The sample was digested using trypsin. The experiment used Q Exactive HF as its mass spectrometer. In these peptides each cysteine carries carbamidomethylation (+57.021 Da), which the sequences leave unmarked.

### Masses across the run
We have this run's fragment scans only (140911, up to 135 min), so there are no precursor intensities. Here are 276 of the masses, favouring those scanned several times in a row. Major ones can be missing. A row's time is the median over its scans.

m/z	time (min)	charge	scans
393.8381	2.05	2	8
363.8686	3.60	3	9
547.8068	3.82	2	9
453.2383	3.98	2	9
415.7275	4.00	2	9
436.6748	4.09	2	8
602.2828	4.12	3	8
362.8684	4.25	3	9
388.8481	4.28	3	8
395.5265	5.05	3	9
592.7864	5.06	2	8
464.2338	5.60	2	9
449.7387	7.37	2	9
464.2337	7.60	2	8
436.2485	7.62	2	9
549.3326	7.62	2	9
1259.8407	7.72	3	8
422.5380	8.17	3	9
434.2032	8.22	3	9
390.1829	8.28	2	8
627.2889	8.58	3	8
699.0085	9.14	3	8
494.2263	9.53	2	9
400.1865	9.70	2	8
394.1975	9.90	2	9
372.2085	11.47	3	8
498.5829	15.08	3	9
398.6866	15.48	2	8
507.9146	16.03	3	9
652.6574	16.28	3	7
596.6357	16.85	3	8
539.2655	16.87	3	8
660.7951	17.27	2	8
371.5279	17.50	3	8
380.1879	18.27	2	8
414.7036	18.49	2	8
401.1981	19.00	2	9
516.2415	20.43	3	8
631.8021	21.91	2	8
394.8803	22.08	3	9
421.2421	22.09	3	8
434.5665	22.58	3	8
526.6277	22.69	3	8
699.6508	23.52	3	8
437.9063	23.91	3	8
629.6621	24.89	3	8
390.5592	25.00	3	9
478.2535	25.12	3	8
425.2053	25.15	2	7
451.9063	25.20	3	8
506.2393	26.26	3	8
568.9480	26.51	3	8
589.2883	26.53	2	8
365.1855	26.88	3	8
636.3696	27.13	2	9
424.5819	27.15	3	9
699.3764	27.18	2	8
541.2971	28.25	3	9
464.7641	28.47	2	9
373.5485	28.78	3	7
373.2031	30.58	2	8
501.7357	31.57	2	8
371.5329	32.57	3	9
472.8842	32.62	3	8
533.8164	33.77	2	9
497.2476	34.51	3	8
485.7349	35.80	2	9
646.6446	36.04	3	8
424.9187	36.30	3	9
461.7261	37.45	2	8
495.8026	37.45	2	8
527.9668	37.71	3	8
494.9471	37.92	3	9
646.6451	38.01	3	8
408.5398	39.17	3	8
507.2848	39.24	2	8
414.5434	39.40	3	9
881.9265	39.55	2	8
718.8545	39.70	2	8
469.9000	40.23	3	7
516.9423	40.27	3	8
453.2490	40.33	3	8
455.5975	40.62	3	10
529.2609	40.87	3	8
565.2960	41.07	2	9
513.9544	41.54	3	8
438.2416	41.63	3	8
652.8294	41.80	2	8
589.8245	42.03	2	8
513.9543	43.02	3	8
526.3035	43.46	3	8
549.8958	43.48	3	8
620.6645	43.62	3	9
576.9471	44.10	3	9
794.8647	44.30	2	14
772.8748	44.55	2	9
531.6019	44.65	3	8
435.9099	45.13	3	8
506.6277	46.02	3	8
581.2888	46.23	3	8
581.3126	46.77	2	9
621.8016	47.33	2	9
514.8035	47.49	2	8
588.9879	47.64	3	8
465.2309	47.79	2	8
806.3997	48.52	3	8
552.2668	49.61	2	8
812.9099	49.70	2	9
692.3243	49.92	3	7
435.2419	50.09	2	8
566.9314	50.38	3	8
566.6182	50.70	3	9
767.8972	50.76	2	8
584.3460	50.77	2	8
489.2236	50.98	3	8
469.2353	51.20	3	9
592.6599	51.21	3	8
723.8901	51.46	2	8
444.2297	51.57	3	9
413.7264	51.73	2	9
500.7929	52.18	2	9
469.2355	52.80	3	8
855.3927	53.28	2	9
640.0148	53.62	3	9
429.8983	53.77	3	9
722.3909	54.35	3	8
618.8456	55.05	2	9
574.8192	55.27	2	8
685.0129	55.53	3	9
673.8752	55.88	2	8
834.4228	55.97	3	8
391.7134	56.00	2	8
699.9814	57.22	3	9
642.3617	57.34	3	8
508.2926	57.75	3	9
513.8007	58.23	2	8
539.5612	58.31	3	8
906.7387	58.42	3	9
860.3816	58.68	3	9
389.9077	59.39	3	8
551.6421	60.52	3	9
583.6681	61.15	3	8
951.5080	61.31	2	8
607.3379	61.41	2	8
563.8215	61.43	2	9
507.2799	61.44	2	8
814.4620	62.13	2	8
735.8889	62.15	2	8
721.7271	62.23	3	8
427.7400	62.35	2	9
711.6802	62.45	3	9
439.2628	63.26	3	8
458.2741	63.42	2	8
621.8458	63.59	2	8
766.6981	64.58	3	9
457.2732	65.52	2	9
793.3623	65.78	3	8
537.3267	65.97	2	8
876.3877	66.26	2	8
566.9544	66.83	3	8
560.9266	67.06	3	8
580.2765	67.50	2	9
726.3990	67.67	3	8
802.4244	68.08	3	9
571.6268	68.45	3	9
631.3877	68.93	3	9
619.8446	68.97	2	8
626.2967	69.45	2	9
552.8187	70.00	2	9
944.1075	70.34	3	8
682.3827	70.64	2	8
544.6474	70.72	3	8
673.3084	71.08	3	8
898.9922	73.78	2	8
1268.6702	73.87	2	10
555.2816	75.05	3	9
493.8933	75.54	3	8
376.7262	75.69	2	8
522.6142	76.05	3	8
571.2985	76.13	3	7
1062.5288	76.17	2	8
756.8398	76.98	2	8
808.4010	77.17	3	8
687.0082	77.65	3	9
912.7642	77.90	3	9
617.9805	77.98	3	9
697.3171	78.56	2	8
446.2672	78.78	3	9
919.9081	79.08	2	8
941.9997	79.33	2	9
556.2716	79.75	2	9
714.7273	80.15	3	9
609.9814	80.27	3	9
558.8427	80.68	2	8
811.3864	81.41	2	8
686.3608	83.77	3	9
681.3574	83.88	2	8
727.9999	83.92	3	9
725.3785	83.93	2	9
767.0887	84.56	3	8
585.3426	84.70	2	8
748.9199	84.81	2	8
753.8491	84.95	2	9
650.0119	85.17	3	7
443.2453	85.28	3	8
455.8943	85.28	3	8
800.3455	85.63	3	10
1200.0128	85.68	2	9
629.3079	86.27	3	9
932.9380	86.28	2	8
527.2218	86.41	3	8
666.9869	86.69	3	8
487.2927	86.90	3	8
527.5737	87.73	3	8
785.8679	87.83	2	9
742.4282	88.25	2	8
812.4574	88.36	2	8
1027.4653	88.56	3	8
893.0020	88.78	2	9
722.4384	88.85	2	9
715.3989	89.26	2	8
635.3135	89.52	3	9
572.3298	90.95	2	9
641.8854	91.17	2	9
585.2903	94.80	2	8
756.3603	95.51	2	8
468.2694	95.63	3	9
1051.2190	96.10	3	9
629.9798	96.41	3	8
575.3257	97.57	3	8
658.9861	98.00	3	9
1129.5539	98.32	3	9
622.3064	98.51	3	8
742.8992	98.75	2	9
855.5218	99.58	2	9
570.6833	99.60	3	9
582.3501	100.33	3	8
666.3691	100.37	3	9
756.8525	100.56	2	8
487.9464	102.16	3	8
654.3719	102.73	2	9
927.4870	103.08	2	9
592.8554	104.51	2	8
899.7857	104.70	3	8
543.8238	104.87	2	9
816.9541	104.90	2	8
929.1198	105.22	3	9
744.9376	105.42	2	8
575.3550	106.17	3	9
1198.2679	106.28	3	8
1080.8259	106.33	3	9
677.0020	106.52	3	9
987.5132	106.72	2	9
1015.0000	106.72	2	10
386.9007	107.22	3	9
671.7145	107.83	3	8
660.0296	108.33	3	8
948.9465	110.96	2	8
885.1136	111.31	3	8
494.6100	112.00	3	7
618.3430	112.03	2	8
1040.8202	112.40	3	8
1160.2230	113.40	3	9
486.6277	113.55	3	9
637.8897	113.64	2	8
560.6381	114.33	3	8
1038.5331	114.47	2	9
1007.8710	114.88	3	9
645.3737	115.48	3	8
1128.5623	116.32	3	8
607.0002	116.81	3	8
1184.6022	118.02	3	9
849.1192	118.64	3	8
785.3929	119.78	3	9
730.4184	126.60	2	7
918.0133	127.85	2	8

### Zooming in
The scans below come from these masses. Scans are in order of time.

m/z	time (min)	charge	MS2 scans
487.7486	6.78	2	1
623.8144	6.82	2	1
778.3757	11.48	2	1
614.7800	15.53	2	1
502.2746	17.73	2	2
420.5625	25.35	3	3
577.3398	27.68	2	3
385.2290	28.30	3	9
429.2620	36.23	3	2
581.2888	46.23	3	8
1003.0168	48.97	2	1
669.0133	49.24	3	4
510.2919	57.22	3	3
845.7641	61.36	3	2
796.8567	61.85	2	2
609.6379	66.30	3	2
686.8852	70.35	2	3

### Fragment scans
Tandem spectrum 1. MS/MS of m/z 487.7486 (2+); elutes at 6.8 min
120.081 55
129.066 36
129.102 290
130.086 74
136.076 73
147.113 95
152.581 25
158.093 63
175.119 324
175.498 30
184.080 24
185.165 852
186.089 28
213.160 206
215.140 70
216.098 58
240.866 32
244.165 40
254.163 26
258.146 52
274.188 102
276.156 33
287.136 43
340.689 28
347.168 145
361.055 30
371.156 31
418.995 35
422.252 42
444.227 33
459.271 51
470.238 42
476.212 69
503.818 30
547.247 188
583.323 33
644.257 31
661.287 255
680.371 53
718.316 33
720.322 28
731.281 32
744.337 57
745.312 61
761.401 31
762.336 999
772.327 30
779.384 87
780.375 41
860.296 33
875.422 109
Peaks accounted for: 175.119 = y1 +R; 347.168 = y3 +GD; 476.212 = y4 +E; 547.247 = y5 +A; 661.287 = y6 +N; 762.336 = y7 +T; 875.422 = y8 +I; 213.160 = b2 +VI; 158.093 = y1-NH3; 644.257 = y6-NH3; 745.312 = y7-NH3; 185.165 = a2; 186.089 = internal NA; 215.140 = internal IT; 216.098 = internal TN; 287.136 = internal TNA
Best match: VITNAEGDR (confidence 99%)

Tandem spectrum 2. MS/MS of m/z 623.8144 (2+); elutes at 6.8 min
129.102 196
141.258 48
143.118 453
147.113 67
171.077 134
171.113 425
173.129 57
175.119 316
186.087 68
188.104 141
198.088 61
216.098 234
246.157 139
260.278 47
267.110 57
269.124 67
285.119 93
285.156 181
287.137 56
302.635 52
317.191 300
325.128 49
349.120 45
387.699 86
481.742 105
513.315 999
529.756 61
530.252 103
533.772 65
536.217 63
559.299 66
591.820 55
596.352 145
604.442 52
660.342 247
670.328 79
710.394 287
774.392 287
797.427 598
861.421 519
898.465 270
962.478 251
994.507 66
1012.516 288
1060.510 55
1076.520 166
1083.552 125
Peaks accounted for: 175.119 = y1 +R; 246.157 = y2 +A; 317.191 = y3 +A; 513.315 = y5 +PV; 660.342 = y6 +M[Oxidation]; 774.392 = y7 +N; 387.699 = y7++; 861.421 = y8 +S; 962.478 = y9 +T; 481.742 = y9++; 1076.520 = y10 +N; 171.113 = b2 +VA; 285.156 = b3 +N; 596.352 = y6-CH4SO; 710.394 = y7-CH4SO; 797.427 = y8-CH4SO; 1012.516 = y10-CH4SO; 529.756 = y10-H2O++; 530.252 = y10-NH3++; 1083.552 = y11-CH4SO; 143.118 = a2; 186.087 = internal AN; 188.104 = internal NT-CO; 198.088 = internal NT-H2O; 216.098 = internal NT; 269.124 = internal ANT-H2O; 287.137 = internal ANT; 349.120 = internal SNM[Oxidation]
Best match: VANTSNM[Oxidation]PVAAR (confidence 99%)

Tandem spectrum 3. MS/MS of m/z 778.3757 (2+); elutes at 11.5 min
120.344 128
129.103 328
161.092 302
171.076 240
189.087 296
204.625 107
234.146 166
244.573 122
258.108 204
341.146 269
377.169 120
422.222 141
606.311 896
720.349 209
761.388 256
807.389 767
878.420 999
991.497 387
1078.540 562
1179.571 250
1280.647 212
Peaks accounted for: 606.311 = y6; 720.349 = y7 +N; 807.389 = y8 +S; 878.420 = y9 +A; 991.497 = y10 +L; 1078.540 = y11 +S; 1179.571 = y12 +T; 1280.647 = y13 +T; 189.087 = b2 +TS; 377.169 = b4 +ST; 129.103 = y1-H2O; 171.076 = b2-H2O; 258.108 = b3-H2O; 161.092 = a2
Best match: TSSTTSLASNP[Oxidation]SSATK (confidence 65%); anything else (confidence 35%)

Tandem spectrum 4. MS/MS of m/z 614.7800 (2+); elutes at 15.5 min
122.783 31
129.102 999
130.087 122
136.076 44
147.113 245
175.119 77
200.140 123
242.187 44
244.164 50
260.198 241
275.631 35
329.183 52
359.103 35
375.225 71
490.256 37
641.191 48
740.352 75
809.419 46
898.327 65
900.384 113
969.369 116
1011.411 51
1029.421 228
Peaks accounted for: 147.113 = y1 +K; 260.198 = y2 +I; 375.225 = y3 +D; 490.256 = y4 +D; 740.352 = y6 +SY; 900.384 = y7 +C; 1029.421 = y8 +E; 200.140 = b2 +AK; 329.183 = b3 +E; 969.369 = b8; 129.102 = y1-H2O; 130.087 = y1-NH3; 242.187 = y2-H2O; 1011.411 = y8-H2O; 136.076 = imm(Y)
Best match: AKECSYDDIK (confidence 99%)

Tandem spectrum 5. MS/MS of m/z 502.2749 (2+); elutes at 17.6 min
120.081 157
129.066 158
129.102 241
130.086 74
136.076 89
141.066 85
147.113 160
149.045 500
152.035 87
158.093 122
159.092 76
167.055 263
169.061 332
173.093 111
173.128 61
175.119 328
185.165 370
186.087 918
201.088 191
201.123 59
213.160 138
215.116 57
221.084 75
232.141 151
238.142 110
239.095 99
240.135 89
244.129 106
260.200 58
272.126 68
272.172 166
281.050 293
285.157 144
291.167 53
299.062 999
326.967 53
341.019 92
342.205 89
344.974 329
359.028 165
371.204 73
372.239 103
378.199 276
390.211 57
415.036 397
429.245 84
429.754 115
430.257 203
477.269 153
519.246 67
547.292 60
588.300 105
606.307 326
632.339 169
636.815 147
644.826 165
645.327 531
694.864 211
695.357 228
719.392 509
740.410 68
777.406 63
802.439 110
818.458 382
Peaks accounted for: 147.113 = y1 +K; 291.167 = y3 +GS; 378.199 = y4 +S; 477.269 = y5 +V; 606.307 = y6 +E; 719.392 = y7 +L; 818.458 = y8 +V; 186.087 = b2 +GQ; 285.157 = b3 +V; 129.102 = y1-H2O; 130.086 = y1-NH3; 588.300 = y6-H2O; 169.061 = b2-NH3; 158.093 = a2; 244.129 = internal VSG; 342.205 = internal VLE
Best match: GQVLEVSGSK (confidence 99%)

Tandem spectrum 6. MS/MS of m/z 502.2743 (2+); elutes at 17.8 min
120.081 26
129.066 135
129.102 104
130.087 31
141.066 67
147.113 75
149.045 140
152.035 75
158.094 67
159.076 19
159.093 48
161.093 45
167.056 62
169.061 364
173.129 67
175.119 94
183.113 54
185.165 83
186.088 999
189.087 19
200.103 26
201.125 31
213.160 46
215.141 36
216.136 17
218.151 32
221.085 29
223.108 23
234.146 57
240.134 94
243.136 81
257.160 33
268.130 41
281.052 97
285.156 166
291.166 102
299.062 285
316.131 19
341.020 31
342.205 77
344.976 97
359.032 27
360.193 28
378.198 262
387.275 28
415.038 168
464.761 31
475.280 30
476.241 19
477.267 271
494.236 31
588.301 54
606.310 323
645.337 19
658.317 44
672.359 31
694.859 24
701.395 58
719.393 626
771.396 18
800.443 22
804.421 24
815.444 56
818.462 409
The same precursor as scan 5 and at about the same time. Recurring here: that scan's b3, y1, y3, y4, y5, y6, y7 and y8.
Peaks accounted for: 147.113 = y1 +K; 234.146 = y2 +S; 291.166 = y3 +G; 378.198 = y4 +S; 477.267 = y5 +V; 606.310 = y6 +E; 719.393 = y7 +L; 818.462 = y8 +V; 186.088 = b2 +GQ; 285.156 = b3 +V; 129.102 = y1-H2O; 130.087 = y1-NH3; 216.136 = y2-H2O; 588.301 = y6-H2O; 800.443 = y8-H2O; 464.761 = y9-H2O++; 169.061 = b2-NH3; 268.130 = b3-NH3; 158.094 = a2; 257.160 = a3; 185.165 = internal VL-CO; 213.160 = internal VL; 215.141 = internal LE-CO; 243.136 = internal LE; 342.205 = internal VLE
Best match: GQVLEVSGSK (confidence 99%)

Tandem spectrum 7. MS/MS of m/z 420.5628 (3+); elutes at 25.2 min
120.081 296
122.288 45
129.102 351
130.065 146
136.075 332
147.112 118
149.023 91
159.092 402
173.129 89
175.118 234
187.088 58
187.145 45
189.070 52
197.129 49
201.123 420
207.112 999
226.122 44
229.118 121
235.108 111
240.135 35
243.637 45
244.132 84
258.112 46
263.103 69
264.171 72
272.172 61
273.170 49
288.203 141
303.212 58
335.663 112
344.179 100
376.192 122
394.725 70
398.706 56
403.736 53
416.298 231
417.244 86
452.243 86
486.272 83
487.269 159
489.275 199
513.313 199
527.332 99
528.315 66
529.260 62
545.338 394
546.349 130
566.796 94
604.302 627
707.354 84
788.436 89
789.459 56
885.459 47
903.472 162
Peaks accounted for: 147.112 = y1 +K; 303.212 = y2 +R; 416.298 = y3 +L; 545.338 = y4 +E; 273.170 = y4++; 788.436 = y6 +GW; 394.725 = y6++; 903.472 = y7 +D; 452.243 = y7++; 244.132 = b2 +KD; 529.260 = b5 +LDG; 129.102 = y1-H2O; 527.332 = y4-H2O; 528.315 = y4-NH3; 264.171 = y4-H2O++; 885.459 = y7-H2O; 226.122 = b2-H2O; 159.092 = imm(W)
Best match: KDLDGWELRK (confidence 99%)

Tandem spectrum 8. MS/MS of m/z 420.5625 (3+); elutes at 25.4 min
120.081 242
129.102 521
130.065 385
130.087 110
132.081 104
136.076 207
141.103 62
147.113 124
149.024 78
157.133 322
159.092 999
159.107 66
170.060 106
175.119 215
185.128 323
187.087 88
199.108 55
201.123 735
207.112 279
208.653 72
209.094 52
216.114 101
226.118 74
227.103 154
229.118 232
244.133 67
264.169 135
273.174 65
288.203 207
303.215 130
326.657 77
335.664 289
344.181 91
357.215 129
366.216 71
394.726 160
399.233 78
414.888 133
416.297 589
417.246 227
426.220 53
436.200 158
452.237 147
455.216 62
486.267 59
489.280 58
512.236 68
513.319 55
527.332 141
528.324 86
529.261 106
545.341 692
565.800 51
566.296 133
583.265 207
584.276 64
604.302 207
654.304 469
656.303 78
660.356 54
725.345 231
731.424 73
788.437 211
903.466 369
The same precursor as scan 7 and at about the same time. The peaks in common include scan 7's y2, y3, y4, y4++, y6, y6++, y7 and y7++.
Peaks accounted for: 147.113 = y1 +K; 303.215 = y2 +R; 416.297 = y3 +L; 208.653 = y3++; 545.341 = y4 +E; 273.174 = y4++; 731.424 = y5 +W; 366.216 = y5++; 788.437 = y6 +G; 394.726 = y6++; 903.466 = y7 +D; 452.237 = y7++; 566.296 = y9++ +DL; 244.133 = b2 +KD; 357.215 = b3 +L; 529.261 = b5 +DG; 129.102 = y1-H2O; 130.087 = y1-NH3; 527.332 = y4-H2O; 528.324 = y4-NH3; 264.169 = y4-H2O++; 226.118 = b2-H2O; 227.103 = b2-NH3; 455.216 = b4-NH3; 512.236 = b5-NH3; 414.888 = precursor-NH3+++; 201.123 = internal DL-CO; 229.118 = internal DL; 399.233 = internal ELR; 159.092 = imm(W)
Best match: KDLDGWELRK (confidence 99%)

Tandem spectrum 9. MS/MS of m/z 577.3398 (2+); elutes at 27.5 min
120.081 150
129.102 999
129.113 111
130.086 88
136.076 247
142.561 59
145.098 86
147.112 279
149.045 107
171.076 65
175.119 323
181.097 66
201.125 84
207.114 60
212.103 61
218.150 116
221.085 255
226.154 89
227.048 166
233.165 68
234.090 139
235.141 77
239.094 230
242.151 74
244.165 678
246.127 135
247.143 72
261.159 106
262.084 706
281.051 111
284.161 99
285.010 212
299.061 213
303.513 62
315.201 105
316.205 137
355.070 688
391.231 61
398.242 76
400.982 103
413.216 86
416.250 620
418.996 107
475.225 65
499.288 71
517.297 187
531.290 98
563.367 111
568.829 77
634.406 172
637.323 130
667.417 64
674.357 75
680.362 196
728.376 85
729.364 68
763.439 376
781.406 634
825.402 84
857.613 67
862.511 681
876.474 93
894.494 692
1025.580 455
Peaks accounted for: 175.119 = y1 +R; 563.367 = y4 +FLK; 634.406 = y5 +A; 763.439 = y6 +E; 862.511 = y7 +V; 1025.580 = y8 +Y; 391.231 = b3 +KYV; 568.829 = precursor-NH3++; 120.081 = imm(F); 129.113 = imm(R); 136.076 = imm(Y)
Best match: KYVEAFLKR (confidence 99%)

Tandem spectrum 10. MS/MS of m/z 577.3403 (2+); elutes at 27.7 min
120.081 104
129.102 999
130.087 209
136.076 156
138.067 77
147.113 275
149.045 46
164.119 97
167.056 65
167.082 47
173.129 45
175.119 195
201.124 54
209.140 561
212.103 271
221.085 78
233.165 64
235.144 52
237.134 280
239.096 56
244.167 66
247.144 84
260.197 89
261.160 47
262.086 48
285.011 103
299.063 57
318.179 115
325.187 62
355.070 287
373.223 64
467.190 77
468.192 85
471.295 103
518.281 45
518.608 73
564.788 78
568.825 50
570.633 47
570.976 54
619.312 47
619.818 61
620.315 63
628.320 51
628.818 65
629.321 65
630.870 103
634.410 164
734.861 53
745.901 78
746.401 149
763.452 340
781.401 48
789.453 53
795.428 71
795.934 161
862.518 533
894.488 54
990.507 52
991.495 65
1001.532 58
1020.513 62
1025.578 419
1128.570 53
The same precursor as scan 9 and at about the same time. Shared peaks include that scan's y1, y5, y6, y7 and y8.
Peaks accounted for: 175.119 = y1 +R; 634.410 = y5; 763.452 = y6 +E; 862.518 = y7 +V; 1025.578 = y8 +Y; 373.223 = b3-H2O; 568.825 = precursor-NH3++; 120.081 = imm(F); 136.076 = imm(Y)
Best match: KYVEAFLKR (confidence 99%)

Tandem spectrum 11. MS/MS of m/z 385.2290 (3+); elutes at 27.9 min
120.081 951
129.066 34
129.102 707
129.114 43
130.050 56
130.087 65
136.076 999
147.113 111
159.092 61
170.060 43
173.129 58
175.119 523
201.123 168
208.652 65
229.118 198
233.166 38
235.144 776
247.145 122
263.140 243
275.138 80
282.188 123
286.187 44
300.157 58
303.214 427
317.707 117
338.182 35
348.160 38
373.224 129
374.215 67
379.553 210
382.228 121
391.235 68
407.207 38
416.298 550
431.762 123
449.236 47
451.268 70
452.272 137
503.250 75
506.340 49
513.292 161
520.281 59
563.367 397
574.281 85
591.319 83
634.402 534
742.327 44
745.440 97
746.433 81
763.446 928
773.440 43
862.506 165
Same neutral mass as scan 9, in a different charge state and at about the same time. Shared peaks include that scan's b3, y1, y4, y5, y6 and y7.
Peaks accounted for: 175.119 = y1 +R; 303.214 = y2 +K; 416.298 = y3 +L; 208.652 = y3++; 563.367 = y4 +F; 282.188 = y4++; 634.402 = y5 +A; 317.707 = y5++; 763.446 = y6 +E; 382.228 = y6++; 862.506 = y7 +V; 431.762 = y7++; 513.292 = y8++ +Y; 391.235 = b3 +KYV; 520.281 = b4 +E; 591.319 = b5 +A; 286.187 = y2-NH3; 745.440 = y6-H2O; 275.138 = b2-NH3; 373.224 = b3-H2O; 503.250 = b4-NH3; 574.281 = b5-NH3; 379.553 = precursor-NH3+++; 201.123 = internal VE-CO; 229.118 = internal VE; 235.144 = internal YV-CO; 263.140 = internal YV; 300.157 = internal VEA; 120.081 = imm(F); 129.114 = imm(R); 136.076 = imm(Y)
Best match: KYVEAFLKR (confidence 99%)

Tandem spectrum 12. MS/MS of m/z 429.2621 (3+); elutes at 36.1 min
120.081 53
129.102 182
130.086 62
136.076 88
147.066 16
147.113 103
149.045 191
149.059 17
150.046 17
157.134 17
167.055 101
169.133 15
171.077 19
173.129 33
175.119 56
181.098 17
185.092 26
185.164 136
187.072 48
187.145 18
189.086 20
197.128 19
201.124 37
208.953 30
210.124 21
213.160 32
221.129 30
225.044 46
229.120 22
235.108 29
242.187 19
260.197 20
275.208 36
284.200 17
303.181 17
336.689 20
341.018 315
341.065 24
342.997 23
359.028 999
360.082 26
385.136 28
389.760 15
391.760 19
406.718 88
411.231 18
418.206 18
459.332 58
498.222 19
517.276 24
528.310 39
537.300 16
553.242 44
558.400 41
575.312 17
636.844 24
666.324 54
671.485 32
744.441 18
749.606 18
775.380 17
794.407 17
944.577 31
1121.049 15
Peaks accounted for: 147.113 = y1 +K; 275.208 = y2 +K; 459.332 = y4 +AI; 558.400 = y5 +V; 671.485 = y6 +L; 944.577 = y9 +SGE; 213.160 = b2 +LV; 129.102 = y1-H2O; 130.086 = y1-NH3; 391.760 = y7-H2O++; 528.310 = y10-H2O++; 411.231 = b4-H2O; 185.164 = a2
Best match: LVESGELVAIKK (confidence 95%)

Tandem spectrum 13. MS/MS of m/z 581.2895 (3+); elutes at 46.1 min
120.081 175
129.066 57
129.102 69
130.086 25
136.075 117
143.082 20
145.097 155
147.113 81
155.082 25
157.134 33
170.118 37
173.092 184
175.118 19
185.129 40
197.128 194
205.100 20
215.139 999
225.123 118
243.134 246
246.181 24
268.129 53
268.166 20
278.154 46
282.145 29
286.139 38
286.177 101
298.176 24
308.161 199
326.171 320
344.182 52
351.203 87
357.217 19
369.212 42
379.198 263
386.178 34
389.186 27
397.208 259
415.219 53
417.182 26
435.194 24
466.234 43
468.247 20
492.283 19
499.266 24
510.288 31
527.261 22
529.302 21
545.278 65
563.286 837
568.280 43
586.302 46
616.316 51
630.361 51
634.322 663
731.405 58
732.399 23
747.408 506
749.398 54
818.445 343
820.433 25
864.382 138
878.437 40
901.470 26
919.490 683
Peaks accounted for: 147.113 = y1 +K; 246.181 = y2 +V; 634.322 = y5 +DCL; 747.408 = y6 +L; 818.445 = y7 +A; 215.139 = b2 +TL; 286.177 = b3 +A; 129.102 = y1-H2O; 130.086 = y1-NH3; 616.316 = y5-H2O; 527.261 = y9-NH3++; 197.128 = b2-H2O; 268.166 = b3-H2O; 397.208 = b4-NH3; 157.134 = internal LA-CO; 185.129 = internal LA
Best match: TLAQNSGHDALDCLVK (confidence 90%)
Another precursor seems to contribute: EITALAPSTMK/2 at m/z 581.31, with 243.134 = b2; 278.154 = y2; 344.182 = b3; 379.198 = y3; 415.219 = b4; 466.234 = y4; 563.286 = y5; 919.490 = y9

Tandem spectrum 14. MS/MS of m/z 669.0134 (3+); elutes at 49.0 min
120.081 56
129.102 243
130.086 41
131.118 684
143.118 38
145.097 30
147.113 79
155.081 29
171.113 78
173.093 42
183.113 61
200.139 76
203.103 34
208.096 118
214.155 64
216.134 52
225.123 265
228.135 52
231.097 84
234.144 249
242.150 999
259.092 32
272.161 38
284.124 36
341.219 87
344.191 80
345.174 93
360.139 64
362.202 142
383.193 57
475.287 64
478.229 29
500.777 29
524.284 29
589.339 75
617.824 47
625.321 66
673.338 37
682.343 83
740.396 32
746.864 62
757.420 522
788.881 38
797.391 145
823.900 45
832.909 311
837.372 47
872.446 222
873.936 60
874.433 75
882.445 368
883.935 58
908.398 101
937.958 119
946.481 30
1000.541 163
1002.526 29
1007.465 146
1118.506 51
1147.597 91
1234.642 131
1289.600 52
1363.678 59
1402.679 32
Peaks accounted for: 147.113 = y1 +K; 234.144 = y2 +S; 362.202 = y3 +Q; 475.287 = y4 +I; 757.420 = y7 +PAN; 872.446 = y8 +D; 1000.541 = y9 +K; 500.777 = y9++; 1234.642 = y11 +SF; 617.824 = y11++; 1363.678 = y12 +E; 682.343 = y12++; 746.864 = y13++ +E; 797.391 = y14++ +T; 832.909 = y15++ +A; 882.445 = y16++ +V; 946.481 = y17++ +Q; 242.150 = b2 +LQ; 341.219 = b3 +V; 673.338 = b12++; 129.102 = y1-H2O; 130.086 = y1-NH3; 216.134 = y2-H2O; 344.191 = y3-H2O; 345.174 = y3-NH3; 173.093 = y3-NH3++; 740.396 = y7-NH3; 788.881 = y14-NH3++; 823.900 = y15-H2O++; 873.936 = y16-NH3++; 937.958 = y17-NH3++; 225.123 = b2-NH3; 625.321 = b6-NH3; 214.155 = a2; 143.118 = internal VA-CO; 171.113 = internal VA; 200.139 = internal QV-CO; 203.103 = internal TE-CO; 228.135 = internal QV; 231.097 = internal TE; 259.092 = internal EE; 272.161 = internal VAT; 284.124 = internal DPA; 360.139 = internal TEE; 478.229 = internal SFKD; 524.284 = internal PANIQ; 120.081 = imm(F); 874.433 = y16-NH3++ iso1
Best match: LQVATEESFKDPANIQSK (confidence 99%)

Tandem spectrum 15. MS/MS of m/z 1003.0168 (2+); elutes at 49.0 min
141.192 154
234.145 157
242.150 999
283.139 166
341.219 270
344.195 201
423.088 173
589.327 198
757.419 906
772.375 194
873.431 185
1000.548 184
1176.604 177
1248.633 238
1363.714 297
Same neutral mass as scan 14, in a different charge state and at about the same time. Shared peaks include scan 14's b2, b3, y2, y7 and y9.
Peaks accounted for: 234.145 = y2 +SK; 589.327 = y5 +NIQ; 757.419 = y7 +PA; 1000.548 = y9 +KD; 242.150 = b2 +LQ; 341.219 = b3 +V; 344.195 = y3-H2O; 873.431 = y16-H2O++; 283.139 = internal PAN
Best match: LQVATEESFKDPANIQSK (confidence 90%)

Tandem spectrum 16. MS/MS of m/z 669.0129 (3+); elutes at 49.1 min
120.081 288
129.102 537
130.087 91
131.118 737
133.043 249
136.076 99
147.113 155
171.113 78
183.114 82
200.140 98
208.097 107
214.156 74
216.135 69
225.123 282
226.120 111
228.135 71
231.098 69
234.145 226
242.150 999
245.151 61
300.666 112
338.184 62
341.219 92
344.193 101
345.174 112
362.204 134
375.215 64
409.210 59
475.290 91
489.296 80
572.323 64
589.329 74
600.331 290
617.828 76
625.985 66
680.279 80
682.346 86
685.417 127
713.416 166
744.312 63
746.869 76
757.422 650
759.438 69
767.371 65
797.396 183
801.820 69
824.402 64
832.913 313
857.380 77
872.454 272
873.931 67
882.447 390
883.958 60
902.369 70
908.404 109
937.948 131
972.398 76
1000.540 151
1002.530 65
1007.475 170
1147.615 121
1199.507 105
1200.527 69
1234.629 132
The same precursor as scan 14 and at about the same time. Shared peaks include scan 14's y8, y9, y11++, y12++, y13++, y14++, y15++ and y16++.
Peaks accounted for: 147.113 = y1 +K; 234.145 = y2 +S; 362.204 = y3 +Q; 475.290 = y4 +I; 589.329 = y5 +N; 757.422 = y7 +PA; 872.454 = y8 +D; 1000.540 = y9 +K; 1147.615 = y10 +F; 617.828 = y11++ +S; 682.346 = y12++ +E; 746.869 = y13++ +E; 797.396 = y14++ +T; 832.913 = y15++ +A; 882.447 = y16++ +V; 242.150 = b2 +LQ; 341.219 = b3 +V; 129.102 = y1-H2O; 130.087 = y1-NH3; 216.135 = y2-H2O; 344.193 = y3-H2O; 345.174 = y3-NH3; 824.402 = y15-NH3++; 873.931 = y16-NH3++; 225.123 = b2-NH3; 214.156 = a2; 171.113 = internal VA; 200.140 = internal QV-CO; 228.135 = internal QV; 231.098 = internal TE; 120.081 = imm(F)
Best match: LQVATEESFKDPANIQSK (confidence 99%)

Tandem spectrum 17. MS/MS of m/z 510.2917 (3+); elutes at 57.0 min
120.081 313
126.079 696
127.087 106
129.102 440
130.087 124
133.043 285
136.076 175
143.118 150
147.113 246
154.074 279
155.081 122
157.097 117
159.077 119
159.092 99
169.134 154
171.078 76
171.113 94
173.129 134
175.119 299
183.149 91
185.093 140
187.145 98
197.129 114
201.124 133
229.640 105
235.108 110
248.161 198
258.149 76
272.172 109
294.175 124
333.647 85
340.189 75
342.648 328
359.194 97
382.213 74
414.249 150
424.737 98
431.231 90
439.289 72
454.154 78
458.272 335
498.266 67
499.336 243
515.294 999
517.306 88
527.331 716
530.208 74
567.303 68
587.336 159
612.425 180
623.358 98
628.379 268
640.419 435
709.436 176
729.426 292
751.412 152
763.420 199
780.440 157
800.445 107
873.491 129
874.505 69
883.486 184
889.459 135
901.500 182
Peaks accounted for: 175.119 = y1 +R; 458.272 = y4 +PVS; 229.640 = y4++; 515.294 = y5 +G; 258.149 = y5++; 628.379 = y6 +I; 729.426 = y7 +T; 889.459 = y8 +C; 414.249 = b4; 527.331 = b5 +I; 640.419 = b6 +I; 800.445 = b7 +C; 901.500 = b8 +T; 498.266 = y5-NH3; 127.087 = b2-NH3++; 883.486 = b8-H2O; 499.336 = a5; 133.043 = imm(C(cam))
Best match: RLSGIICTIGPVSR (confidence 99%)

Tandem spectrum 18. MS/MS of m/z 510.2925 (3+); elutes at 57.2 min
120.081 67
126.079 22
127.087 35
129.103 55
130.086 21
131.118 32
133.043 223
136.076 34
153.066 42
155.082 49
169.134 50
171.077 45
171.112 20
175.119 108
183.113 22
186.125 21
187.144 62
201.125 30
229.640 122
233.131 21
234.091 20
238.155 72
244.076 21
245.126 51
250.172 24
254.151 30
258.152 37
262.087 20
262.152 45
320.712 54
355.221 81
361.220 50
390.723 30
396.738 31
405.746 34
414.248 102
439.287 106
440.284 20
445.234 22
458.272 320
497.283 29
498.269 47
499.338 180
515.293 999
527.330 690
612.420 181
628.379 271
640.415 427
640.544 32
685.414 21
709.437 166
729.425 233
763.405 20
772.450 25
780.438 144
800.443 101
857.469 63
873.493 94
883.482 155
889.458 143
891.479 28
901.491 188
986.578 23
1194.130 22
Same precursor as scan 17 and at about the same time. Shared peaks include scan 17's y1, y4, y4++, y5, y5++, y6, y7 and y8.
Peaks accounted for: 175.119 = y1 +R; 262.152 = y2 +S; 361.220 = y3 +V; 458.272 = y4 +P; 229.640 = y4++; 515.293 = y5 +G; 258.152 = y5++; 628.379 = y6 +I; 729.425 = y7 +T; 889.458 = y8 +C; 445.234 = y8++; 414.248 = b4; 527.330 = b5 +I; 640.415 = b6 +I; 320.712 = b6++; 800.443 = b7 +C; 901.491 = b8 +T; 245.126 = y2-NH3; 497.283 = y5-H2O; 498.269 = y5-NH3; 127.087 = b2-NH3++; 883.482 = b8-H2O; 499.338 = a5; 612.420 = a6; 772.450 = a7; 873.493 = a8; 155.082 = internal GP; 171.112 = internal GI; 183.113 = internal LS-H2O; 201.125 = internal LS; 234.091 = internal CT-CO; 244.076 = internal CT-H2O; 254.151 = internal GPV; 262.087 = internal CT; 133.043 = imm(C(cam))
Best match: RLSGIICTIGPVSR (confidence 99%)

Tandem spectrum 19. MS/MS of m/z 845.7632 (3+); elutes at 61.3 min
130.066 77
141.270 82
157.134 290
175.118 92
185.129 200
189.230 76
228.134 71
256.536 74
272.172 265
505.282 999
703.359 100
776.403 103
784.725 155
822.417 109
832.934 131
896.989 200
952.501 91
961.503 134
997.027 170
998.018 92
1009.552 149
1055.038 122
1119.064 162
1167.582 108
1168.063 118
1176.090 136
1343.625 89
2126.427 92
Peaks accounted for: 175.118 = y1 +R; 1009.552 = y8; 505.282 = y8++; 776.403 = y13++; 832.934 = y14++ +L; 896.989 = y15++ +K; 961.503 = y16++ +E; 997.027 = y17++ +A; 1119.064 = y19++ +ED; 1176.090 = y20++ +N; 185.129 = b2 +AL; 952.501 = y16-H2O++; 1167.582 = y20-NH3++; 157.134 = a2; 228.134 = internal LN
Best match: ALNEDAEKLIQEGDPNEPQLRR (confidence 90%)

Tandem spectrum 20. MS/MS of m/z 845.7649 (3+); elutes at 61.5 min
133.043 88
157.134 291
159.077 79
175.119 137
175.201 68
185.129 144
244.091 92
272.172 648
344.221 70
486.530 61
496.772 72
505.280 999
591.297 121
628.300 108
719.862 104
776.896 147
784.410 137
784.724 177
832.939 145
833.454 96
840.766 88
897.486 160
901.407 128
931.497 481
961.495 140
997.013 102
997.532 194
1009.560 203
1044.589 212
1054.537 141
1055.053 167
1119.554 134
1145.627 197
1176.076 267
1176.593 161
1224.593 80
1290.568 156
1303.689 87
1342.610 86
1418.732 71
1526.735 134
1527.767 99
The same precursor as scan 19 and at about the same time. Recurring here: scan 19's b2, y1, y8, y8++, y14++, y16++, y17++ and y20++.
Peaks accounted for: 175.119 = y1 +R; 1009.560 = y8; 505.280 = y8++; 591.297 = y10++ +GD; 719.862 = y12++ +QE; 832.939 = y14++ +LI; 961.495 = y16++ +EK; 997.013 = y17++ +A; 1054.537 = y18++ +D; 1176.076 = y20++ +NE; 185.129 = b2 +AL; 1526.735 = b14; 496.772 = y8-NH3++; 157.134 = a2; 244.091 = internal NE
Best match: ALNEDAEKLIQEGDPNEPQLRR (confidence 90%)

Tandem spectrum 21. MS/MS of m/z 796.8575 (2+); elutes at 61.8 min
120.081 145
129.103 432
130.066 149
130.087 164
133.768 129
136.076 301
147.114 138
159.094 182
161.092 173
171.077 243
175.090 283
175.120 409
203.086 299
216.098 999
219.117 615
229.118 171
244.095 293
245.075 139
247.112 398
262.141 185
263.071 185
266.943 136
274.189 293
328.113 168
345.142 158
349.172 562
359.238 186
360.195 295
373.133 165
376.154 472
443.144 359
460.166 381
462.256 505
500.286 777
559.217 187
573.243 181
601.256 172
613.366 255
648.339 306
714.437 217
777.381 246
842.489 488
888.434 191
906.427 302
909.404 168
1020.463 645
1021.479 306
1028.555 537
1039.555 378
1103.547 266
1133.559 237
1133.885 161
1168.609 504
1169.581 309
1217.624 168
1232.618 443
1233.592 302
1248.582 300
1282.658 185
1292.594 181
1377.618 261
Peaks accounted for: -
Best match: no reliable match

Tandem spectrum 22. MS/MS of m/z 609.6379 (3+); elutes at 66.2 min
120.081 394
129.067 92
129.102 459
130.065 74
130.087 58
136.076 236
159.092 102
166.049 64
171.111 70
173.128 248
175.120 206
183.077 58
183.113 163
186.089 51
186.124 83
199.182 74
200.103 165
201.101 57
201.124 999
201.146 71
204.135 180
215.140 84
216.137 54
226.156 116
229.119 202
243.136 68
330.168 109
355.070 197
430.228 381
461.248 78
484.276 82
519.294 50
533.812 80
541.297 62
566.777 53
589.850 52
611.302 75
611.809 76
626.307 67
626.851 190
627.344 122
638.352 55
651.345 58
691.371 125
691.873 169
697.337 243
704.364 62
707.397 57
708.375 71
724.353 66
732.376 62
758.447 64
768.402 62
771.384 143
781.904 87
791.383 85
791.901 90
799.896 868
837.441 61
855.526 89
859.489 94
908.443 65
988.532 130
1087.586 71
Peaks accounted for: 175.120 = y1 +R; 484.276 = y8++; 533.812 = y9++ +V; 626.851 = y10++ +W; 691.371 = y11++ +E; 771.384 = y12++ +C; 799.896 = y13++ +G; 229.119 = b2 +DL; 724.353 = y6-NH3; 837.441 = y7-NH3; 791.383 = y13-NH3++; 201.124 = a2; 159.092 = imm(W); 691.873 = y11++ iso1
Best match: DLGCEWVILGHSERR (confidence 98%)

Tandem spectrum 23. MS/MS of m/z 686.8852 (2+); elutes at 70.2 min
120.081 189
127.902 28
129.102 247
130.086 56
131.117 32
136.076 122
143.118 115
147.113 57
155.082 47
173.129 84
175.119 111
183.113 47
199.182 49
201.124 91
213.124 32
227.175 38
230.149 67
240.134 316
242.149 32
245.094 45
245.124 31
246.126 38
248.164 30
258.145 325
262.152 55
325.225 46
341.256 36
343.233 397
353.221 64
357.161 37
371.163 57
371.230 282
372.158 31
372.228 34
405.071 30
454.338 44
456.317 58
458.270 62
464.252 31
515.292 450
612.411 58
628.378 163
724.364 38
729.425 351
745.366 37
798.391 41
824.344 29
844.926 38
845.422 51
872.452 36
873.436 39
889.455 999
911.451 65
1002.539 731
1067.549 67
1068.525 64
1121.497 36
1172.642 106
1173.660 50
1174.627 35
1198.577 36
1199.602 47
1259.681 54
Against scan 17, this peptide measures about 156.10 Da lighter. Recurring here: scan 17's y1, y4, y5, y6, y7 and y8. Moved by the same mass: that scan's b4 to 258.145 (b3 here), b5 to 371.230 (b4 here).
Peaks accounted for: 175.119 = y1 +R; 262.152 = y2 +S; 458.270 = y4 +PV; 515.292 = y5 +G; 628.378 = y6 +I; 729.425 = y7 +T; 889.455 = y8 +C; 1002.539 = y9 +I; 1172.642 = y11 +GI; 1259.681 = y12 +S; 201.124 = b2 +LS; 258.145 = b3 +G; 371.230 = b4 +I; 245.124 = y2-NH3; 183.113 = b2-H2O; 240.134 = b3-H2O; 353.221 = b4-H2O; 173.129 = a2; 230.149 = a3; 343.233 = a4; 155.082 = internal GP; 199.182 = internal II-CO; 227.175 = internal II
Best match: LSGIICTIGPVSR (confidence 99%)

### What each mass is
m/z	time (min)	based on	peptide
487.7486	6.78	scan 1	VITNAEGDR
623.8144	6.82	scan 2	VANTSNM[Oxidation]PVAAR
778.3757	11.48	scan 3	TSSTTSLASNP[Oxidation]SSATK (uncertain)
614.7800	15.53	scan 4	AKECSYDDIK
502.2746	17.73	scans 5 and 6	GQVLEVSGSK
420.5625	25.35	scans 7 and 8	KDLDGWELRK
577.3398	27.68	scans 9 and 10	KYVEAFLKR
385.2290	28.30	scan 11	KYVEAFLKR
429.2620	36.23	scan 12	LVESGELVAIKK
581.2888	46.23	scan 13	TLAQNSGHDALDCLVK
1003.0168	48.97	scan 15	LQVATEESFKDPANIQSK
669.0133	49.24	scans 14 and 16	LQVATEESFKDPANIQSK
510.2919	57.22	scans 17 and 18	RLSGIICTIGPVSR
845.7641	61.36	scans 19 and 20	ALNEDAEKLIQEGDPNEPQLRR
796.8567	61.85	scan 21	unlabelled
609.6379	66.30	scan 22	DLGCEWVILGHSERR
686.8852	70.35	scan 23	LSGIICTIGPVSR